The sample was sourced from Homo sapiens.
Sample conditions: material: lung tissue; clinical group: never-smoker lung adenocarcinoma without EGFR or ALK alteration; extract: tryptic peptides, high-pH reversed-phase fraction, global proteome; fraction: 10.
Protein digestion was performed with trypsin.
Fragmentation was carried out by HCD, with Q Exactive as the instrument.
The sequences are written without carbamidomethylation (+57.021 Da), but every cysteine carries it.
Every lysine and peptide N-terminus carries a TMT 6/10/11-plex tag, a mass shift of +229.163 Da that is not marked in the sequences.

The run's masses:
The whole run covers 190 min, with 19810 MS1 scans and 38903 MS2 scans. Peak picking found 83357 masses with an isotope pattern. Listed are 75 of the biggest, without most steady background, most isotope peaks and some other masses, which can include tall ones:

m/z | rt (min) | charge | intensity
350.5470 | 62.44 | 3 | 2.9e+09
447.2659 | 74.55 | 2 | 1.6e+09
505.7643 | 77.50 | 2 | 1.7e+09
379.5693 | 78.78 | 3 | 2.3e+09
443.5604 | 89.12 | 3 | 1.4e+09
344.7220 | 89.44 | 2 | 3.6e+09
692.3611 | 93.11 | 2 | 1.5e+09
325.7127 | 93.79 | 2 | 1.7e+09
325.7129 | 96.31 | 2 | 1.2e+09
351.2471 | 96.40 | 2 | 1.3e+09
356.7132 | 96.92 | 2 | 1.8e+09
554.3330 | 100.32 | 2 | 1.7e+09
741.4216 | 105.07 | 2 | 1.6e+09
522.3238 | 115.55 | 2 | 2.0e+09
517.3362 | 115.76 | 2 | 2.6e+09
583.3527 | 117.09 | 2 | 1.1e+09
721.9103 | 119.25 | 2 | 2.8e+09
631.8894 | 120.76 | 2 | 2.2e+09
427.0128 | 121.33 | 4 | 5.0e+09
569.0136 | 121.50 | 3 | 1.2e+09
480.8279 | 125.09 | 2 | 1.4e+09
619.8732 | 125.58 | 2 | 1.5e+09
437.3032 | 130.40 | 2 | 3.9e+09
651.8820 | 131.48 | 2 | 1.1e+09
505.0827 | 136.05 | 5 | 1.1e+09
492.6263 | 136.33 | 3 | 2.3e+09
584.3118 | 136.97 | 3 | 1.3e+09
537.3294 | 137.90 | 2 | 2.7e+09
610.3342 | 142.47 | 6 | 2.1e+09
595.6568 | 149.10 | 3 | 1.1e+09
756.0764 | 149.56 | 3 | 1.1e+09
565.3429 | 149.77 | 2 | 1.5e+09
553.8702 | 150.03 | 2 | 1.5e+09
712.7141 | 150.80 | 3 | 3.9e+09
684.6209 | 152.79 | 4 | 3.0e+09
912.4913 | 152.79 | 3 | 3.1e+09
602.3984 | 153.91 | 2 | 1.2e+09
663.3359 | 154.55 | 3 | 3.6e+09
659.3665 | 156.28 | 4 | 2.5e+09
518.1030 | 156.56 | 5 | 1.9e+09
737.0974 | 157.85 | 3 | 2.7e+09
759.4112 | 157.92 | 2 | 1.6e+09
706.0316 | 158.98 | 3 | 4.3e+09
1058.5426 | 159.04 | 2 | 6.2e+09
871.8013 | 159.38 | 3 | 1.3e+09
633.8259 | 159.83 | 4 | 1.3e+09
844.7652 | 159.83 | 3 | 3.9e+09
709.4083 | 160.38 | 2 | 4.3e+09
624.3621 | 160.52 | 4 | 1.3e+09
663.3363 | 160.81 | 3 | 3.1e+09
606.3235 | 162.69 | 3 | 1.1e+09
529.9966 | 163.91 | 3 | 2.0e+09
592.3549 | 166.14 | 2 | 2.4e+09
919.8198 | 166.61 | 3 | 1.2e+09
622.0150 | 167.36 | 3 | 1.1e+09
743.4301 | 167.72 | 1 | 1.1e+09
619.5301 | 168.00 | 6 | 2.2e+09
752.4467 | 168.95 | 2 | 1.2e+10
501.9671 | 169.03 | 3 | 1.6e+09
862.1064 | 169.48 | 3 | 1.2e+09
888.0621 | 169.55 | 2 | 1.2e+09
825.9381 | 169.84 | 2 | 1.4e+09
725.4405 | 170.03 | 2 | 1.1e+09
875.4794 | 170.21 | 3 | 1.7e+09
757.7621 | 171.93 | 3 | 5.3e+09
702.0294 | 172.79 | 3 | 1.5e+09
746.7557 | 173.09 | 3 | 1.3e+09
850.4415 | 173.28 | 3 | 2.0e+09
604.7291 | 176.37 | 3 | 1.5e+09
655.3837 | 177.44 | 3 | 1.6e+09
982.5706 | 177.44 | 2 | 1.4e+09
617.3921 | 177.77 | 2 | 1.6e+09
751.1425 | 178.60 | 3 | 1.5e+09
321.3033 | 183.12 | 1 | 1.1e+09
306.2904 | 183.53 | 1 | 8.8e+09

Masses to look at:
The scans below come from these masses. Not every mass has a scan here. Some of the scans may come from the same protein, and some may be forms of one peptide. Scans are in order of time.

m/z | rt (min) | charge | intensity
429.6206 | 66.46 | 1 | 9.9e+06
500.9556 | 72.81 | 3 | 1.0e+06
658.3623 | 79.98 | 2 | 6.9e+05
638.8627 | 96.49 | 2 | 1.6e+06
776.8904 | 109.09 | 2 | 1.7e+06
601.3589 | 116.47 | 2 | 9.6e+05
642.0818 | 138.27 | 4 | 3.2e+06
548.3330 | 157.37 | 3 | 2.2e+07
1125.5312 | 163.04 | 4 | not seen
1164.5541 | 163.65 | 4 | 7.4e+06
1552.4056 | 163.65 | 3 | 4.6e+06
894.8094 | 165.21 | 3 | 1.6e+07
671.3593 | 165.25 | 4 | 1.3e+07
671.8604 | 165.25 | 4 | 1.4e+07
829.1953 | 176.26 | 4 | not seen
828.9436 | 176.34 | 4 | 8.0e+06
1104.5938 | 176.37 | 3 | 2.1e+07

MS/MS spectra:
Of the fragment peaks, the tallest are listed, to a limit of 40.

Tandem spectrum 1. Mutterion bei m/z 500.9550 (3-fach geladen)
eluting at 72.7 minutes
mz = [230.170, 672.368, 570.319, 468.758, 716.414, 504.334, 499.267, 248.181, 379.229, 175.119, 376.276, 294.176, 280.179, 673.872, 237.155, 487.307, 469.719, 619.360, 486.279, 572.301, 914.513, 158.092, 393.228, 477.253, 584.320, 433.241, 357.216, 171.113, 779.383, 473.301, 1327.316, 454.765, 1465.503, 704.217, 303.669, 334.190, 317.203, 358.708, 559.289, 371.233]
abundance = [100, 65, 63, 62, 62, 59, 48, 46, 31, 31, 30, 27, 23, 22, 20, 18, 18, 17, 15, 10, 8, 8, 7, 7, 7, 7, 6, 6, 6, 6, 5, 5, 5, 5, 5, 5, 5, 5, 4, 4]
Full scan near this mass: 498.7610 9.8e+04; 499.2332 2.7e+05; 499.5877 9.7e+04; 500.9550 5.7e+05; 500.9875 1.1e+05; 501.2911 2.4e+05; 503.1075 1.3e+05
Sequence: SRNPTPDQK (confidence 99%)
Source protein: X antigen family member 2 (XAGE2, Q96GT9)
Explained peaks: 230.170 cleaved tag, 237.155 b2²⁺, 294.176 b3²⁺, 317.203 b1, 334.190 b4-NH3²⁺, 358.708 y4²⁺, 376.276 y1, 393.228 b5²⁺, 433.241 b6-NH3²⁺, 473.301 b2, 487.307 y2-NH3, 499.267 b7²⁺, 504.334 y2, 570.319 b3-NH3, 584.320 y8-NH3²⁺, 619.360 y3, 716.414 y4, 914.513 y6

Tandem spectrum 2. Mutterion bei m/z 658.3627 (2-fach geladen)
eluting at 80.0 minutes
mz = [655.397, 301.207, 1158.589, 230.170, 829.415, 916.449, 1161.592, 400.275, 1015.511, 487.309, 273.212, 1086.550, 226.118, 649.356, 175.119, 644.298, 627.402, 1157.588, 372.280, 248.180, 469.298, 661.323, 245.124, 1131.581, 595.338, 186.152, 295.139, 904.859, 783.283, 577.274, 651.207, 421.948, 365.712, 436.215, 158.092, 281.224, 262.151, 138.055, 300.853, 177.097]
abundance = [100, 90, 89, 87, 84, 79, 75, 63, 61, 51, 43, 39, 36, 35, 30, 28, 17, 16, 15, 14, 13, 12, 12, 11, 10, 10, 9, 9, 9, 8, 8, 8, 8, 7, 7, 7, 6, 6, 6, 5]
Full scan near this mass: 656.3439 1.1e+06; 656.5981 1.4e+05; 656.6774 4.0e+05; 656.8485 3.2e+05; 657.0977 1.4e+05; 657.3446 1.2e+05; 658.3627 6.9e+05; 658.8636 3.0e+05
Sequence: AVSPAPQSSSR (confidence 99%)
Source protein: Ubiquitin carboxyl-terminal hydrolase 36 (USP36, Q9P275)
Explained peaks: 158.092 y1-NH3, 175.119 y1, 226.118 internal PQ, 230.170 cleaved tag, 245.124 y2-NH3, 262.151 y2, 273.212 a1, 301.207 b1, 372.280 a2, 400.275 b2, 436.215 y4, 469.298 b3-H2O, 487.309 b3, 627.402 a5, 644.298 y6-NH3, 649.356 prec-H2O²⁺, 655.397 b5, 661.323 y6, 829.415 y8, 916.449 y9, 1015.511 y10

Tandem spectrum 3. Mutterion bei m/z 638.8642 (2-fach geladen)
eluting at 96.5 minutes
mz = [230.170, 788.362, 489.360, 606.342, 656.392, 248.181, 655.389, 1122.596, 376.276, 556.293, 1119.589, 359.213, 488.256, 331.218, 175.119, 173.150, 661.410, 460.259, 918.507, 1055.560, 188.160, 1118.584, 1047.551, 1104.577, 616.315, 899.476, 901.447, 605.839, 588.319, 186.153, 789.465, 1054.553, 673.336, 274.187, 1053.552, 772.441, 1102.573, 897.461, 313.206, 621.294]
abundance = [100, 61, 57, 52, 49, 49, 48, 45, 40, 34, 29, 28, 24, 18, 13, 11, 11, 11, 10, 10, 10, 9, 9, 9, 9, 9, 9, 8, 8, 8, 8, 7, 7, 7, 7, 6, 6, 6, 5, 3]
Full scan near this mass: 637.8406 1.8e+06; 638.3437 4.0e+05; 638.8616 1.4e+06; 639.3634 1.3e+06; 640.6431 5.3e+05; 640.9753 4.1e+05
Sequence: EEQGDLK (confidence 99%)
Source protein: Zinc finger MYM-type protein 4 (ZMYM4, Q5VZL5)
Explained peaks: 230.170 cleaved tag, 331.218 a1, 359.213 b1, 376.276 y1, 460.259 a2, 488.256 b2, 489.360 y2, 588.319 a3, 616.315 b3, 661.410 y4, 673.336 b4, 772.441 y5-NH3, 788.362 b5, 789.465 y5, 901.447 b6, 918.507 y6

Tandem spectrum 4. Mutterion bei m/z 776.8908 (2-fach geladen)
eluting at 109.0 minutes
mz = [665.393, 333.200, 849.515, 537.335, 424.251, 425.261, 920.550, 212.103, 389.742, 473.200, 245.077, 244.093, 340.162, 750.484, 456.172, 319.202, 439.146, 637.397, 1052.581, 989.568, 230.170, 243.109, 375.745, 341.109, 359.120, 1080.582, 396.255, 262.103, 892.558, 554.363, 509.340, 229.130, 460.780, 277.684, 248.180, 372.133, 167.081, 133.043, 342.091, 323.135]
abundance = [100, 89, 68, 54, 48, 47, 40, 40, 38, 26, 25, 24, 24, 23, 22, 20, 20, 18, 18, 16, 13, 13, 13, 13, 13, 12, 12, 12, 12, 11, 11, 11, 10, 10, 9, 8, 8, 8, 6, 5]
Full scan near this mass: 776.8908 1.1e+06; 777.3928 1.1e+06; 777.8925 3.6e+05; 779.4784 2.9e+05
Sequence: GHLQIAACPNQD (confidence 99%)
Source protein: Superoxide dismutase [Mn], mitochondrial (SOD2, P04179)
Explained peaks: 133.043 imm C(cam), 212.103 internal PN, 230.170 cleaved tag, 243.109 internal NQ, 244.093 y2-H2O, 245.077 y2-NH3, 262.103 y2, 340.162 internal PNQ, 359.120 y3-NH3, 372.133 internal CPN, 396.255 a2, 424.251 b2, 425.261 b6²⁺, 456.172 y4-NH3, 460.780 b7²⁺, 473.200 y4, 509.340 a3, 537.335 b3, 637.397 a4, 665.393 b4, 849.515 b6, 892.558 a7, 920.550 b7, 1052.581 a8, 1080.582 b8

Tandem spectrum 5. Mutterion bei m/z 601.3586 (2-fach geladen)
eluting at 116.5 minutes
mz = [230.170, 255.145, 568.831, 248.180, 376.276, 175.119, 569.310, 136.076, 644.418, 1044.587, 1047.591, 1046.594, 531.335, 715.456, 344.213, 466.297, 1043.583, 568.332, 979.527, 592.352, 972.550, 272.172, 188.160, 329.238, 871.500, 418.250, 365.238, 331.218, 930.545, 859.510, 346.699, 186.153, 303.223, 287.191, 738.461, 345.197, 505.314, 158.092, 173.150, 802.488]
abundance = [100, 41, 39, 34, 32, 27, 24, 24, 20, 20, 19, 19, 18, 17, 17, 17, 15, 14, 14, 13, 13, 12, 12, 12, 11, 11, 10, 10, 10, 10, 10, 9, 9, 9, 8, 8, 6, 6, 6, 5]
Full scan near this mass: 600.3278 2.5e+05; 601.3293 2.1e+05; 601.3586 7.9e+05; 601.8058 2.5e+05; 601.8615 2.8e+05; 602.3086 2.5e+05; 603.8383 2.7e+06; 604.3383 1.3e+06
Sequence: TSLLASGAPR (confidence 99%)
Source protein: Integrin alpha-L (ITGAL, P20701)
Explained peaks: 158.092 y1-NH3, 175.119 y1, 230.170 cleaved tag, 255.145 y2-NH3, 272.172 y2, 303.223 a1, 331.218 b1, 418.250 b2, 531.335 b3, 592.352 prec-H2O²⁺, 644.418 b4, 715.456 b5, 802.488 b6, 859.510 b7, 871.500 y9, 930.545 b8

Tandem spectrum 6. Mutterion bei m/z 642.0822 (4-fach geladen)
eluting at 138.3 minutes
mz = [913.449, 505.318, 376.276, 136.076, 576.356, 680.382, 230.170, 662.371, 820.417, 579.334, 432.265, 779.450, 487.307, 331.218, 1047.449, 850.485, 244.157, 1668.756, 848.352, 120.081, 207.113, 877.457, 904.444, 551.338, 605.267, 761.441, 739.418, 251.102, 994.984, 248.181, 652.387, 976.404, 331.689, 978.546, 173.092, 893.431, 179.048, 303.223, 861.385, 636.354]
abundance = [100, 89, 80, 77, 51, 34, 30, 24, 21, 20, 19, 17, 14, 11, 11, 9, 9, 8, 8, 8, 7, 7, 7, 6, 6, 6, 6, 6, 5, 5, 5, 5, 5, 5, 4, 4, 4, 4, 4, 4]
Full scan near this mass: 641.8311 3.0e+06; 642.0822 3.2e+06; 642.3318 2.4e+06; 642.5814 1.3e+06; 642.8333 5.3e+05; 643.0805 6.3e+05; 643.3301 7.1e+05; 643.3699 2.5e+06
Sequence: TTFTVAQNERFDADYAEK picked at isotope +1 (confidence 99%)
Source protein: Sulfotransferase 1A1 (SULT1A1, P50225) (or a close relative)
Explained peaks: 120.081 imm F, 136.076 imm Y, 230.170 cleaved tag, 244.157 y2-H2O²⁺, 303.223 a1, 331.218 b1, 376.276 y1, 432.265 b2, 487.307 y2-H2O, 505.318 y2, 551.338 a3, 576.356 y3, 579.334 b3, 652.387 a4, 662.371 b4-H2O, 680.382 b4, 739.418 y4, 761.441 b5-H2O, 779.450 b5, 820.417 b12²⁺, 850.485 b6, 893.431 y13²⁺, 904.444 b14-H2O²⁺, 913.449 b14²⁺, 978.546 b7, 994.984 b15²⁺

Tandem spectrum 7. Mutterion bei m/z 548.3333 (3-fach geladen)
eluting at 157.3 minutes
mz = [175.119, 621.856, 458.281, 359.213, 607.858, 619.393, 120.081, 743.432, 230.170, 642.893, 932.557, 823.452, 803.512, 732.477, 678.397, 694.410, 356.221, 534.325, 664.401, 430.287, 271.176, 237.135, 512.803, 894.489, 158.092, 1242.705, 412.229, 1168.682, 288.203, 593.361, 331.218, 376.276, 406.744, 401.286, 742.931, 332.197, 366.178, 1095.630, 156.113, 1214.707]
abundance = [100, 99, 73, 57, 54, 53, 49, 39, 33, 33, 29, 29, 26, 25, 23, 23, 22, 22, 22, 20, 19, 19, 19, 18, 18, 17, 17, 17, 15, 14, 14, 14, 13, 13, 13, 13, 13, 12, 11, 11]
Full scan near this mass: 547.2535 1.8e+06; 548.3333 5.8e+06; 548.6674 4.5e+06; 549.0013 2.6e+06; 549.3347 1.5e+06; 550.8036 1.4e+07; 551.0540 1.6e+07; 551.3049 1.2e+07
Sequence: EVPREALAFIIR (confidence 99%)
Source protein: Pescadillo homolog (PES1, O00541)
Explained peaks: 120.081 imm F, 158.092 y1-NH3, 175.119 y1, 230.170 cleaved tag, 271.176 y2-NH3, 288.203 y2, 331.218 a1, 332.197 internal LAF, 356.221 b4²⁺, 359.213 b1, 401.286 y3, 412.229 b5-NH3²⁺, 430.287 a2, 458.281 b2, 512.803 b7²⁺, 593.361 y10²⁺, 619.393 y5, 621.856 b9²⁺, 642.893 y11²⁺, 678.397 b10²⁺, 694.410 b4-NH3, 732.477 y6, 803.512 y7, 823.452 b5-NH3, 894.489 b6-NH3, 932.557 y8, 1095.630 b8, 1168.682 y10-NH3, 1214.707 a9, 1242.705 b9

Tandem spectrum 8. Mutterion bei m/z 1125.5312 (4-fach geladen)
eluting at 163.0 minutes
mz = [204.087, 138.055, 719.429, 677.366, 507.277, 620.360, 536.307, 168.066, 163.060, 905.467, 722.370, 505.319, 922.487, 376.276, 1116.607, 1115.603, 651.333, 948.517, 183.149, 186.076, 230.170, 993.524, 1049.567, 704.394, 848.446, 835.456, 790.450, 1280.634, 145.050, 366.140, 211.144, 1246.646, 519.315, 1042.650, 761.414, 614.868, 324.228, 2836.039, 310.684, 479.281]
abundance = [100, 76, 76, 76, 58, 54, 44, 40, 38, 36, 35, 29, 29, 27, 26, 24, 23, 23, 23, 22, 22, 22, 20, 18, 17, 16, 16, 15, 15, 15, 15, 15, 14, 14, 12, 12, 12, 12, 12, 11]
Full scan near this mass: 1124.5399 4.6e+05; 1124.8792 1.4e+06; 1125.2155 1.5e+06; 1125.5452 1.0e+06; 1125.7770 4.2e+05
Sequence: not identified

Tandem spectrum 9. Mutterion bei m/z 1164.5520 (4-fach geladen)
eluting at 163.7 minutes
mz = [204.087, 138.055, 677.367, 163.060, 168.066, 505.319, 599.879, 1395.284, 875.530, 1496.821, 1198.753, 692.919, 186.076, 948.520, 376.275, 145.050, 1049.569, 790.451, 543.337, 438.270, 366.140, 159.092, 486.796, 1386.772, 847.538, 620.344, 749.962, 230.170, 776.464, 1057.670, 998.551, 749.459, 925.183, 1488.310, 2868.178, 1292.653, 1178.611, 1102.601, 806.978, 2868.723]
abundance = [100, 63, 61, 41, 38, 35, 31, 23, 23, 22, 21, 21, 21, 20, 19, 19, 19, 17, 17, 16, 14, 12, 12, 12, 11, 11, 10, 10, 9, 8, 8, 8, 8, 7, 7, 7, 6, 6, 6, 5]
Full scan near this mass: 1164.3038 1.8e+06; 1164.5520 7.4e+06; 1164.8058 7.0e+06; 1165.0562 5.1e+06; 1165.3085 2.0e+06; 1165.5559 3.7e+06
Sequence: RNYIVPILWLN[Glycan:HexNAc2Hex9]ETGTIGDEK picked at isotope +1 (confidence 90%)
Source protein: Platelet glycoprotein 4 (CD36, P16671)
Explained peaks: 138.055 oxonium HexNAc fragment, 159.092 imm W, 168.066 oxonium HexNAc-2H2O, 186.076 oxonium HexNAc-H2O, 204.087 oxonium HexNAc, 230.170 cleaved tag, 366.140 oxonium HexHexNAc, 376.275 y1, 438.270 b5²⁺, 486.796 b6²⁺, 505.319 y2, 543.337 b7²⁺, 599.879 b8²⁺, 620.344 y3, 677.367 y4, 692.919 b9²⁺, 749.459 b10²⁺, 749.962 b10²⁺ M+1, 776.464 b4, 790.451 y5, 847.538 a5, 875.530 b5, 948.520 y7, 998.551 y16-H2O²⁺, 1049.569 y8, 1178.611 y9, 1198.753 b8, 1292.653 y10, 1395.284 Y0²⁺, 1496.821 Y1²⁺

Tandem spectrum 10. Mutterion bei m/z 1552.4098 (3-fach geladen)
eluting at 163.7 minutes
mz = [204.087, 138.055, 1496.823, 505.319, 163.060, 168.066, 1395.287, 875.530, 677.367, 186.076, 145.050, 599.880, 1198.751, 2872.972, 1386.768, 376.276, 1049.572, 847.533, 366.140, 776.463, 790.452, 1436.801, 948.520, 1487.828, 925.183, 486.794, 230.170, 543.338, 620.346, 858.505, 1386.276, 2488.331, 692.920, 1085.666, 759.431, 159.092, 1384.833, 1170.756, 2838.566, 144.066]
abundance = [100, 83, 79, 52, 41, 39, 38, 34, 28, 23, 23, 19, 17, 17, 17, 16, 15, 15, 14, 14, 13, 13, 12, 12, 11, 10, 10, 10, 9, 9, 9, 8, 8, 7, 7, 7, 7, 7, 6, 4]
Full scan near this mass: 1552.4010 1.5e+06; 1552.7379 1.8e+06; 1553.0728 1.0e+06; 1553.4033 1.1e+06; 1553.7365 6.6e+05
Sequence: RNYIVPILWLN[Glycan:HexNAc2Hex9]ETGTIGDEK picked at isotope +1 (confidence 90%)
Source protein: Platelet glycoprotein 4 (CD36, P16671)
Explained peaks: 138.055 oxonium HexNAc fragment, 144.066 oxonium HexNAc fragment, 159.092 imm W, 168.066 oxonium HexNAc-2H2O, 186.076 oxonium HexNAc-H2O, 204.087 oxonium HexNAc, 230.170 cleaved tag, 366.140 oxonium HexHexNAc, 376.276 y1, 486.794 b6²⁺, 505.319 y2, 543.338 b7²⁺, 599.880 b8²⁺, 620.346 y3, 677.367 y4, 692.920 b9²⁺, 759.431 b4-NH3, 776.463 b4, 790.452 y5, 847.533 a5, 858.505 b5-NH3, 875.530 b5, 948.520 y7, 1049.572 y8, 1085.666 b7, 1170.756 a8, 1198.751 b8, 1384.833 b9, 1395.287 Y0²⁺, 1496.823 Y1²⁺

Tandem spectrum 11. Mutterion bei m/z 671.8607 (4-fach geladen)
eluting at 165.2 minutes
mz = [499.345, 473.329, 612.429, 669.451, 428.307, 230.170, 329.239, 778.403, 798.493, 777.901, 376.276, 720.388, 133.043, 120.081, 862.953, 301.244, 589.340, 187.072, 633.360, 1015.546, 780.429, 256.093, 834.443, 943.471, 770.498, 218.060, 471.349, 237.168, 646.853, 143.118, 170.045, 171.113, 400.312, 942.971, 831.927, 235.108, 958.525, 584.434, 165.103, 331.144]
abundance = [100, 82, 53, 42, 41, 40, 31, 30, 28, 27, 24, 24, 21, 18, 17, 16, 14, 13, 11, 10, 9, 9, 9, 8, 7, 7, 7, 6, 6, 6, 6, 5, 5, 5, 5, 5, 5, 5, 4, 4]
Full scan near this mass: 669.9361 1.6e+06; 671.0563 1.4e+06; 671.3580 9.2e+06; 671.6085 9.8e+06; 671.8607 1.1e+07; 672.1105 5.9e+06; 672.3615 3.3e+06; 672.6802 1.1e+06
Sequence: VVAIGECGLDFDRLQFCPK picked at isotope +2 (confidence 99%)
Source protein: Deoxyribonuclease TATDN1 (TATDN1, Q6P1N9)
Explained peaks: 120.081 imm F, 133.043 imm C(cam), 143.118 internal VA-CO, 171.113 internal VA, 187.072 internal GE, 218.060 internal CG, 230.170 cleaved tag, 237.168 y2²⁺, 301.244 a1, 329.239 b1, 331.144 internal CGL, 376.276 y1, 400.312 a2, 428.307 b2, 471.349 a3, 473.329 y2, 499.345 b3, 584.434 a4, 589.340 y7²⁺, 612.429 b4, 633.360 y3, 646.853 y8²⁺, 669.451 b5, 720.388 y9²⁺, 770.498 a6, 777.901 y10²⁺, 778.403 y10²⁺ M+1, 780.429 y4, 798.493 b6, 834.443 y11²⁺, 862.953 y12²⁺, 942.971 y13²⁺, 943.471 y13²⁺ M+1, 958.525 b7, 1015.546 b8

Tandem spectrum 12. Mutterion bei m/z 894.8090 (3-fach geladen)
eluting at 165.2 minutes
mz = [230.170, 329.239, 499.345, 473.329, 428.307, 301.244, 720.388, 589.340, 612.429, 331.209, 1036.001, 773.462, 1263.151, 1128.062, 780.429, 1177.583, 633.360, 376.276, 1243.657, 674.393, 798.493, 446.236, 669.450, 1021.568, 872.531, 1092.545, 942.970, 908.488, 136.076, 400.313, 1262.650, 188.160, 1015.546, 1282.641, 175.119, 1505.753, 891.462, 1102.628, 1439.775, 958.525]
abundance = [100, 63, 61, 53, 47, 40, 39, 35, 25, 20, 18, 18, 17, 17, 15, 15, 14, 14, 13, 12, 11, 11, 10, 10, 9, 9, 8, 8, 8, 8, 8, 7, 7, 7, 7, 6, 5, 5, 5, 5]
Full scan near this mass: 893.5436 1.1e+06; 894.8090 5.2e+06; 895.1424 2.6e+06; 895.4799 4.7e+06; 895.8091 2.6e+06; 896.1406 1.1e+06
Sequence: VVAIGECGLDFDRLQFCPK (confidence 99%)
Source protein: Deoxyribonuclease TATDN1 (TATDN1, Q6P1N9)
Explained peaks: 230.170 cleaved tag, 301.244 a1, 329.239 b1, 376.276 y1, 400.313 a2, 428.307 b2, 446.236 y5-NH3²⁺, 473.329 y2, 499.345 b3, 589.340 y7²⁺, 612.429 b4, 633.360 y3, 669.450 b5, 720.388 y9²⁺, 780.429 y4, 798.493 b6, 891.462 y5-NH3, 908.488 y5, 942.970 y13²⁺, 958.525 b7, 1015.546 b8, 1021.568 y6, 1036.001 y15²⁺, 1092.545 y16²⁺, 1128.062 y17²⁺, 1243.657 b10, 1439.775 y9, 1505.753 b12

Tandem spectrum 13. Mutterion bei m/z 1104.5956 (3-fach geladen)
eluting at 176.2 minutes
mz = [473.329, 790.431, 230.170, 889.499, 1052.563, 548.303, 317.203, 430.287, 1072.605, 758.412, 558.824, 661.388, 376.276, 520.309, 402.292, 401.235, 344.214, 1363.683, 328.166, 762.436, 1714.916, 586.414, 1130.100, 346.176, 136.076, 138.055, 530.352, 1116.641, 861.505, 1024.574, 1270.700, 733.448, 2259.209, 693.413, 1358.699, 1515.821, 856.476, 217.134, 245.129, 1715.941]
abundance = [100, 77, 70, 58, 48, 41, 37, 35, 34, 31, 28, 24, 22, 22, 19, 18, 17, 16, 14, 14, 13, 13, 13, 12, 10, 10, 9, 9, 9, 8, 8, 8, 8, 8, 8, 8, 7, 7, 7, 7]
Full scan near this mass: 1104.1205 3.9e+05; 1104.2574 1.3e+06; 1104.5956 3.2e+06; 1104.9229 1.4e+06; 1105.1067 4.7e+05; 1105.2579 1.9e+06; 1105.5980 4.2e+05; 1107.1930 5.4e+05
Sequence: NGFLEVYPFTLVADVNADRNMEIPK picked at isotope +1 (confidence 99%)
Source protein: Gamma-interferon-inducible protein 16 (IFI16, Q16666)
Explained peaks: 136.076 imm Y, 217.134 internal PF-CO, 230.170 cleaved tag, 245.129 internal PF, 328.166 internal PFT-H2O, 344.214 b1, 346.176 internal PFT, 376.276 y1, 401.235 b2, 473.329 y2, 520.309 a3, 548.303 b3, 558.824 y7²⁺, 586.414 y3, 661.388 b4, 758.412 y11²⁺, 762.436 a5, 790.431 b5, 861.505 a6, 889.499 b6, 1024.574 a7, 1052.563 b7, 1116.641 y7, 1130.100 y18²⁺, 1515.821 y11, 2259.209 y18

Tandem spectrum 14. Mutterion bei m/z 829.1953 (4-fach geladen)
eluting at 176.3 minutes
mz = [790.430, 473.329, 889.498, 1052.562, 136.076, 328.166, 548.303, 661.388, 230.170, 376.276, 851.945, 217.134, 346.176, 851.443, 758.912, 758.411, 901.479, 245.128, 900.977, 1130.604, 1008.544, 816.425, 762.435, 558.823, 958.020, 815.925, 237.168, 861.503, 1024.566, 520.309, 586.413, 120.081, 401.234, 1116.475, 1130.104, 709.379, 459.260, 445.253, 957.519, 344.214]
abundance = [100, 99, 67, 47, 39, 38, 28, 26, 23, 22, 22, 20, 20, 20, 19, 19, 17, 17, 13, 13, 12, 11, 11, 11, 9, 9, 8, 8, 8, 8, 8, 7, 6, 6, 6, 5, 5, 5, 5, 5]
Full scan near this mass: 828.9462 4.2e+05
Sequence: NGFLEVYPFTLVADVNADRNMEIPK picked at isotope +3 (confidence 99%)
Source protein: Gamma-interferon-inducible protein 16 (IFI16, Q16666)
Explained peaks: 120.081 imm F, 136.076 imm Y, 217.134 internal PF-CO, 230.170 cleaved tag, 237.168 y2²⁺, 245.128 internal PF, 328.166 internal PFT-H2O, 344.214 b1, 346.176 internal PFT, 376.276 y1, 401.234 b2, 459.260 internal PFTL, 473.329 y2, 520.309 a3, 548.303 b3, 558.823 y7²⁺, 586.413 y3, 661.388 b4, 758.411 y11²⁺, 758.912 y11²⁺ M+1, 762.435 a5, 790.430 b5, 815.925 y12²⁺, 816.425 y12²⁺ M+1, 851.443 y13²⁺, 851.945 y13²⁺ M+1, 861.503 a6, 889.498 b6, 900.977 y14²⁺, 901.479 y14²⁺ M+1, 957.519 y15²⁺, 958.020 y15²⁺ M+1, 1024.566 a7, 1052.562 b7, 1130.104 y18²⁺, 1130.604 y18²⁺ M+1

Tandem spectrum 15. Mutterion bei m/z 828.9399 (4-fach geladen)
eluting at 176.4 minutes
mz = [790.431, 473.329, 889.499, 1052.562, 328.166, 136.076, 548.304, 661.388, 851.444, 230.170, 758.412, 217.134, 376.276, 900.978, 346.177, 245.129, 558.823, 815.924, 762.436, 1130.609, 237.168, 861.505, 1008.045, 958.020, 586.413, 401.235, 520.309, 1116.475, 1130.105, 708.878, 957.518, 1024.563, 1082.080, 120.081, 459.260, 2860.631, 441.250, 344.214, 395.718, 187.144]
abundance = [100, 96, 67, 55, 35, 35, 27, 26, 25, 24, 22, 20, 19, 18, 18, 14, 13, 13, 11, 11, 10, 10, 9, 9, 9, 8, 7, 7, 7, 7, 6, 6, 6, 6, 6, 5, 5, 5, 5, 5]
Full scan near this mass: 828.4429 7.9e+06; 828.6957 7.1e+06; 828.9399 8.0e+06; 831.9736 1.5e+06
Sequence: NGFLEVYPFTLVADVNADRNMEIPK picked at isotope +2 (confidence 90%)
Source protein: Gamma-interferon-inducible protein 16 (IFI16, Q16666)
Explained peaks: 120.081 imm F, 136.076 imm Y, 217.134 internal PF-CO, 230.170 cleaved tag, 237.168 y2²⁺, 245.129 internal PF, 328.166 internal PFT-H2O, 344.214 b1, 346.177 internal PFT, 376.276 y1, 401.235 b2, 459.260 internal PFTL, 473.329 y2, 520.309 a3, 548.304 b3, 558.823 y7²⁺, 586.413 y3, 661.388 b4, 708.878 y10²⁺, 758.412 y11²⁺, 762.436 a5, 790.431 b5, 815.924 y12²⁺, 851.444 y13²⁺, 861.505 a6, 889.499 b6, 900.978 y14²⁺, 957.518 y15²⁺, 958.020 y15²⁺ M+1, 1008.045 y16²⁺, 1024.563 a7, 1052.562 b7, 1130.105 y18²⁺, 1130.609 y18²⁺ M+1

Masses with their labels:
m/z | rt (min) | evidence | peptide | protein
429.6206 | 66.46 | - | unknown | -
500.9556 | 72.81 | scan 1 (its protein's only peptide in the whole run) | SRNPTPDQK | XAGE2 (rests on one peptide)
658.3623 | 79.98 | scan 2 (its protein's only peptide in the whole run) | AVSPAPQSSSR | USP36 (rests on one peptide)
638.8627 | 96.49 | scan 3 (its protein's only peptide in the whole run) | EEQGDLK | ZMYM4 (rests on one peptide)
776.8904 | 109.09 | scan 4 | GHLQIAACPNQD | SOD2
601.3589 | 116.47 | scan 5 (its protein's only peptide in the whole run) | TSLLASGAPR | ITGAL (rests on one peptide)
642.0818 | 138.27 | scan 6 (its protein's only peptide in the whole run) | TTFTVAQNERFDADYAEK picked at isotope +1 | SULT1A1 (or a close relative) (rests on one peptide)
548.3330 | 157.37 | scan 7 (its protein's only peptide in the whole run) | EVPREALAFIIR | PES1 (rests on one peptide)
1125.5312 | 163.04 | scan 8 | unknown | -
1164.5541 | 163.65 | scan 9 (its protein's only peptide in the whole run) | RNYIVPILWLN[Glycan:HexNAc2Hex9]ETGTIGDEK picked at isotope +1 | CD36 (rests on one peptide)
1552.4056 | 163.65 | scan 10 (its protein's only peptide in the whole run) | RNYIVPILWLN[Glycan:HexNAc2Hex9]ETGTIGDEK picked at isotope +1 | CD36 (rests on one peptide)
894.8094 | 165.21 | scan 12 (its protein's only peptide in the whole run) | VVAIGECGLDFDRLQFCPK | TATDN1 (rests on one peptide)
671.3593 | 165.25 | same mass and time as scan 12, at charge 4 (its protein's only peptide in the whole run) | VVAIGECGLDFDRLQFCPK | TATDN1 (rests on one peptide)
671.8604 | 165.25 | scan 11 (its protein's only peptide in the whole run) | VVAIGECGLDFDRLQFCPK picked at isotope +2 | TATDN1 (rests on one peptide)
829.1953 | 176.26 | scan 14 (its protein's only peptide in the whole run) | NGFLEVYPFTLVADVNADRNMEIPK picked at isotope +3 | IFI16 (rests on one peptide)
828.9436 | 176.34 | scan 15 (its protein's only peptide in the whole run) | NGFLEVYPFTLVADVNADRNMEIPK picked at isotope +2 | IFI16 (rests on one peptide)
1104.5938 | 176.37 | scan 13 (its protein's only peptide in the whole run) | NGFLEVYPFTLVADVNADRNMEIPK picked at isotope +1 | IFI16 (rests on one peptide)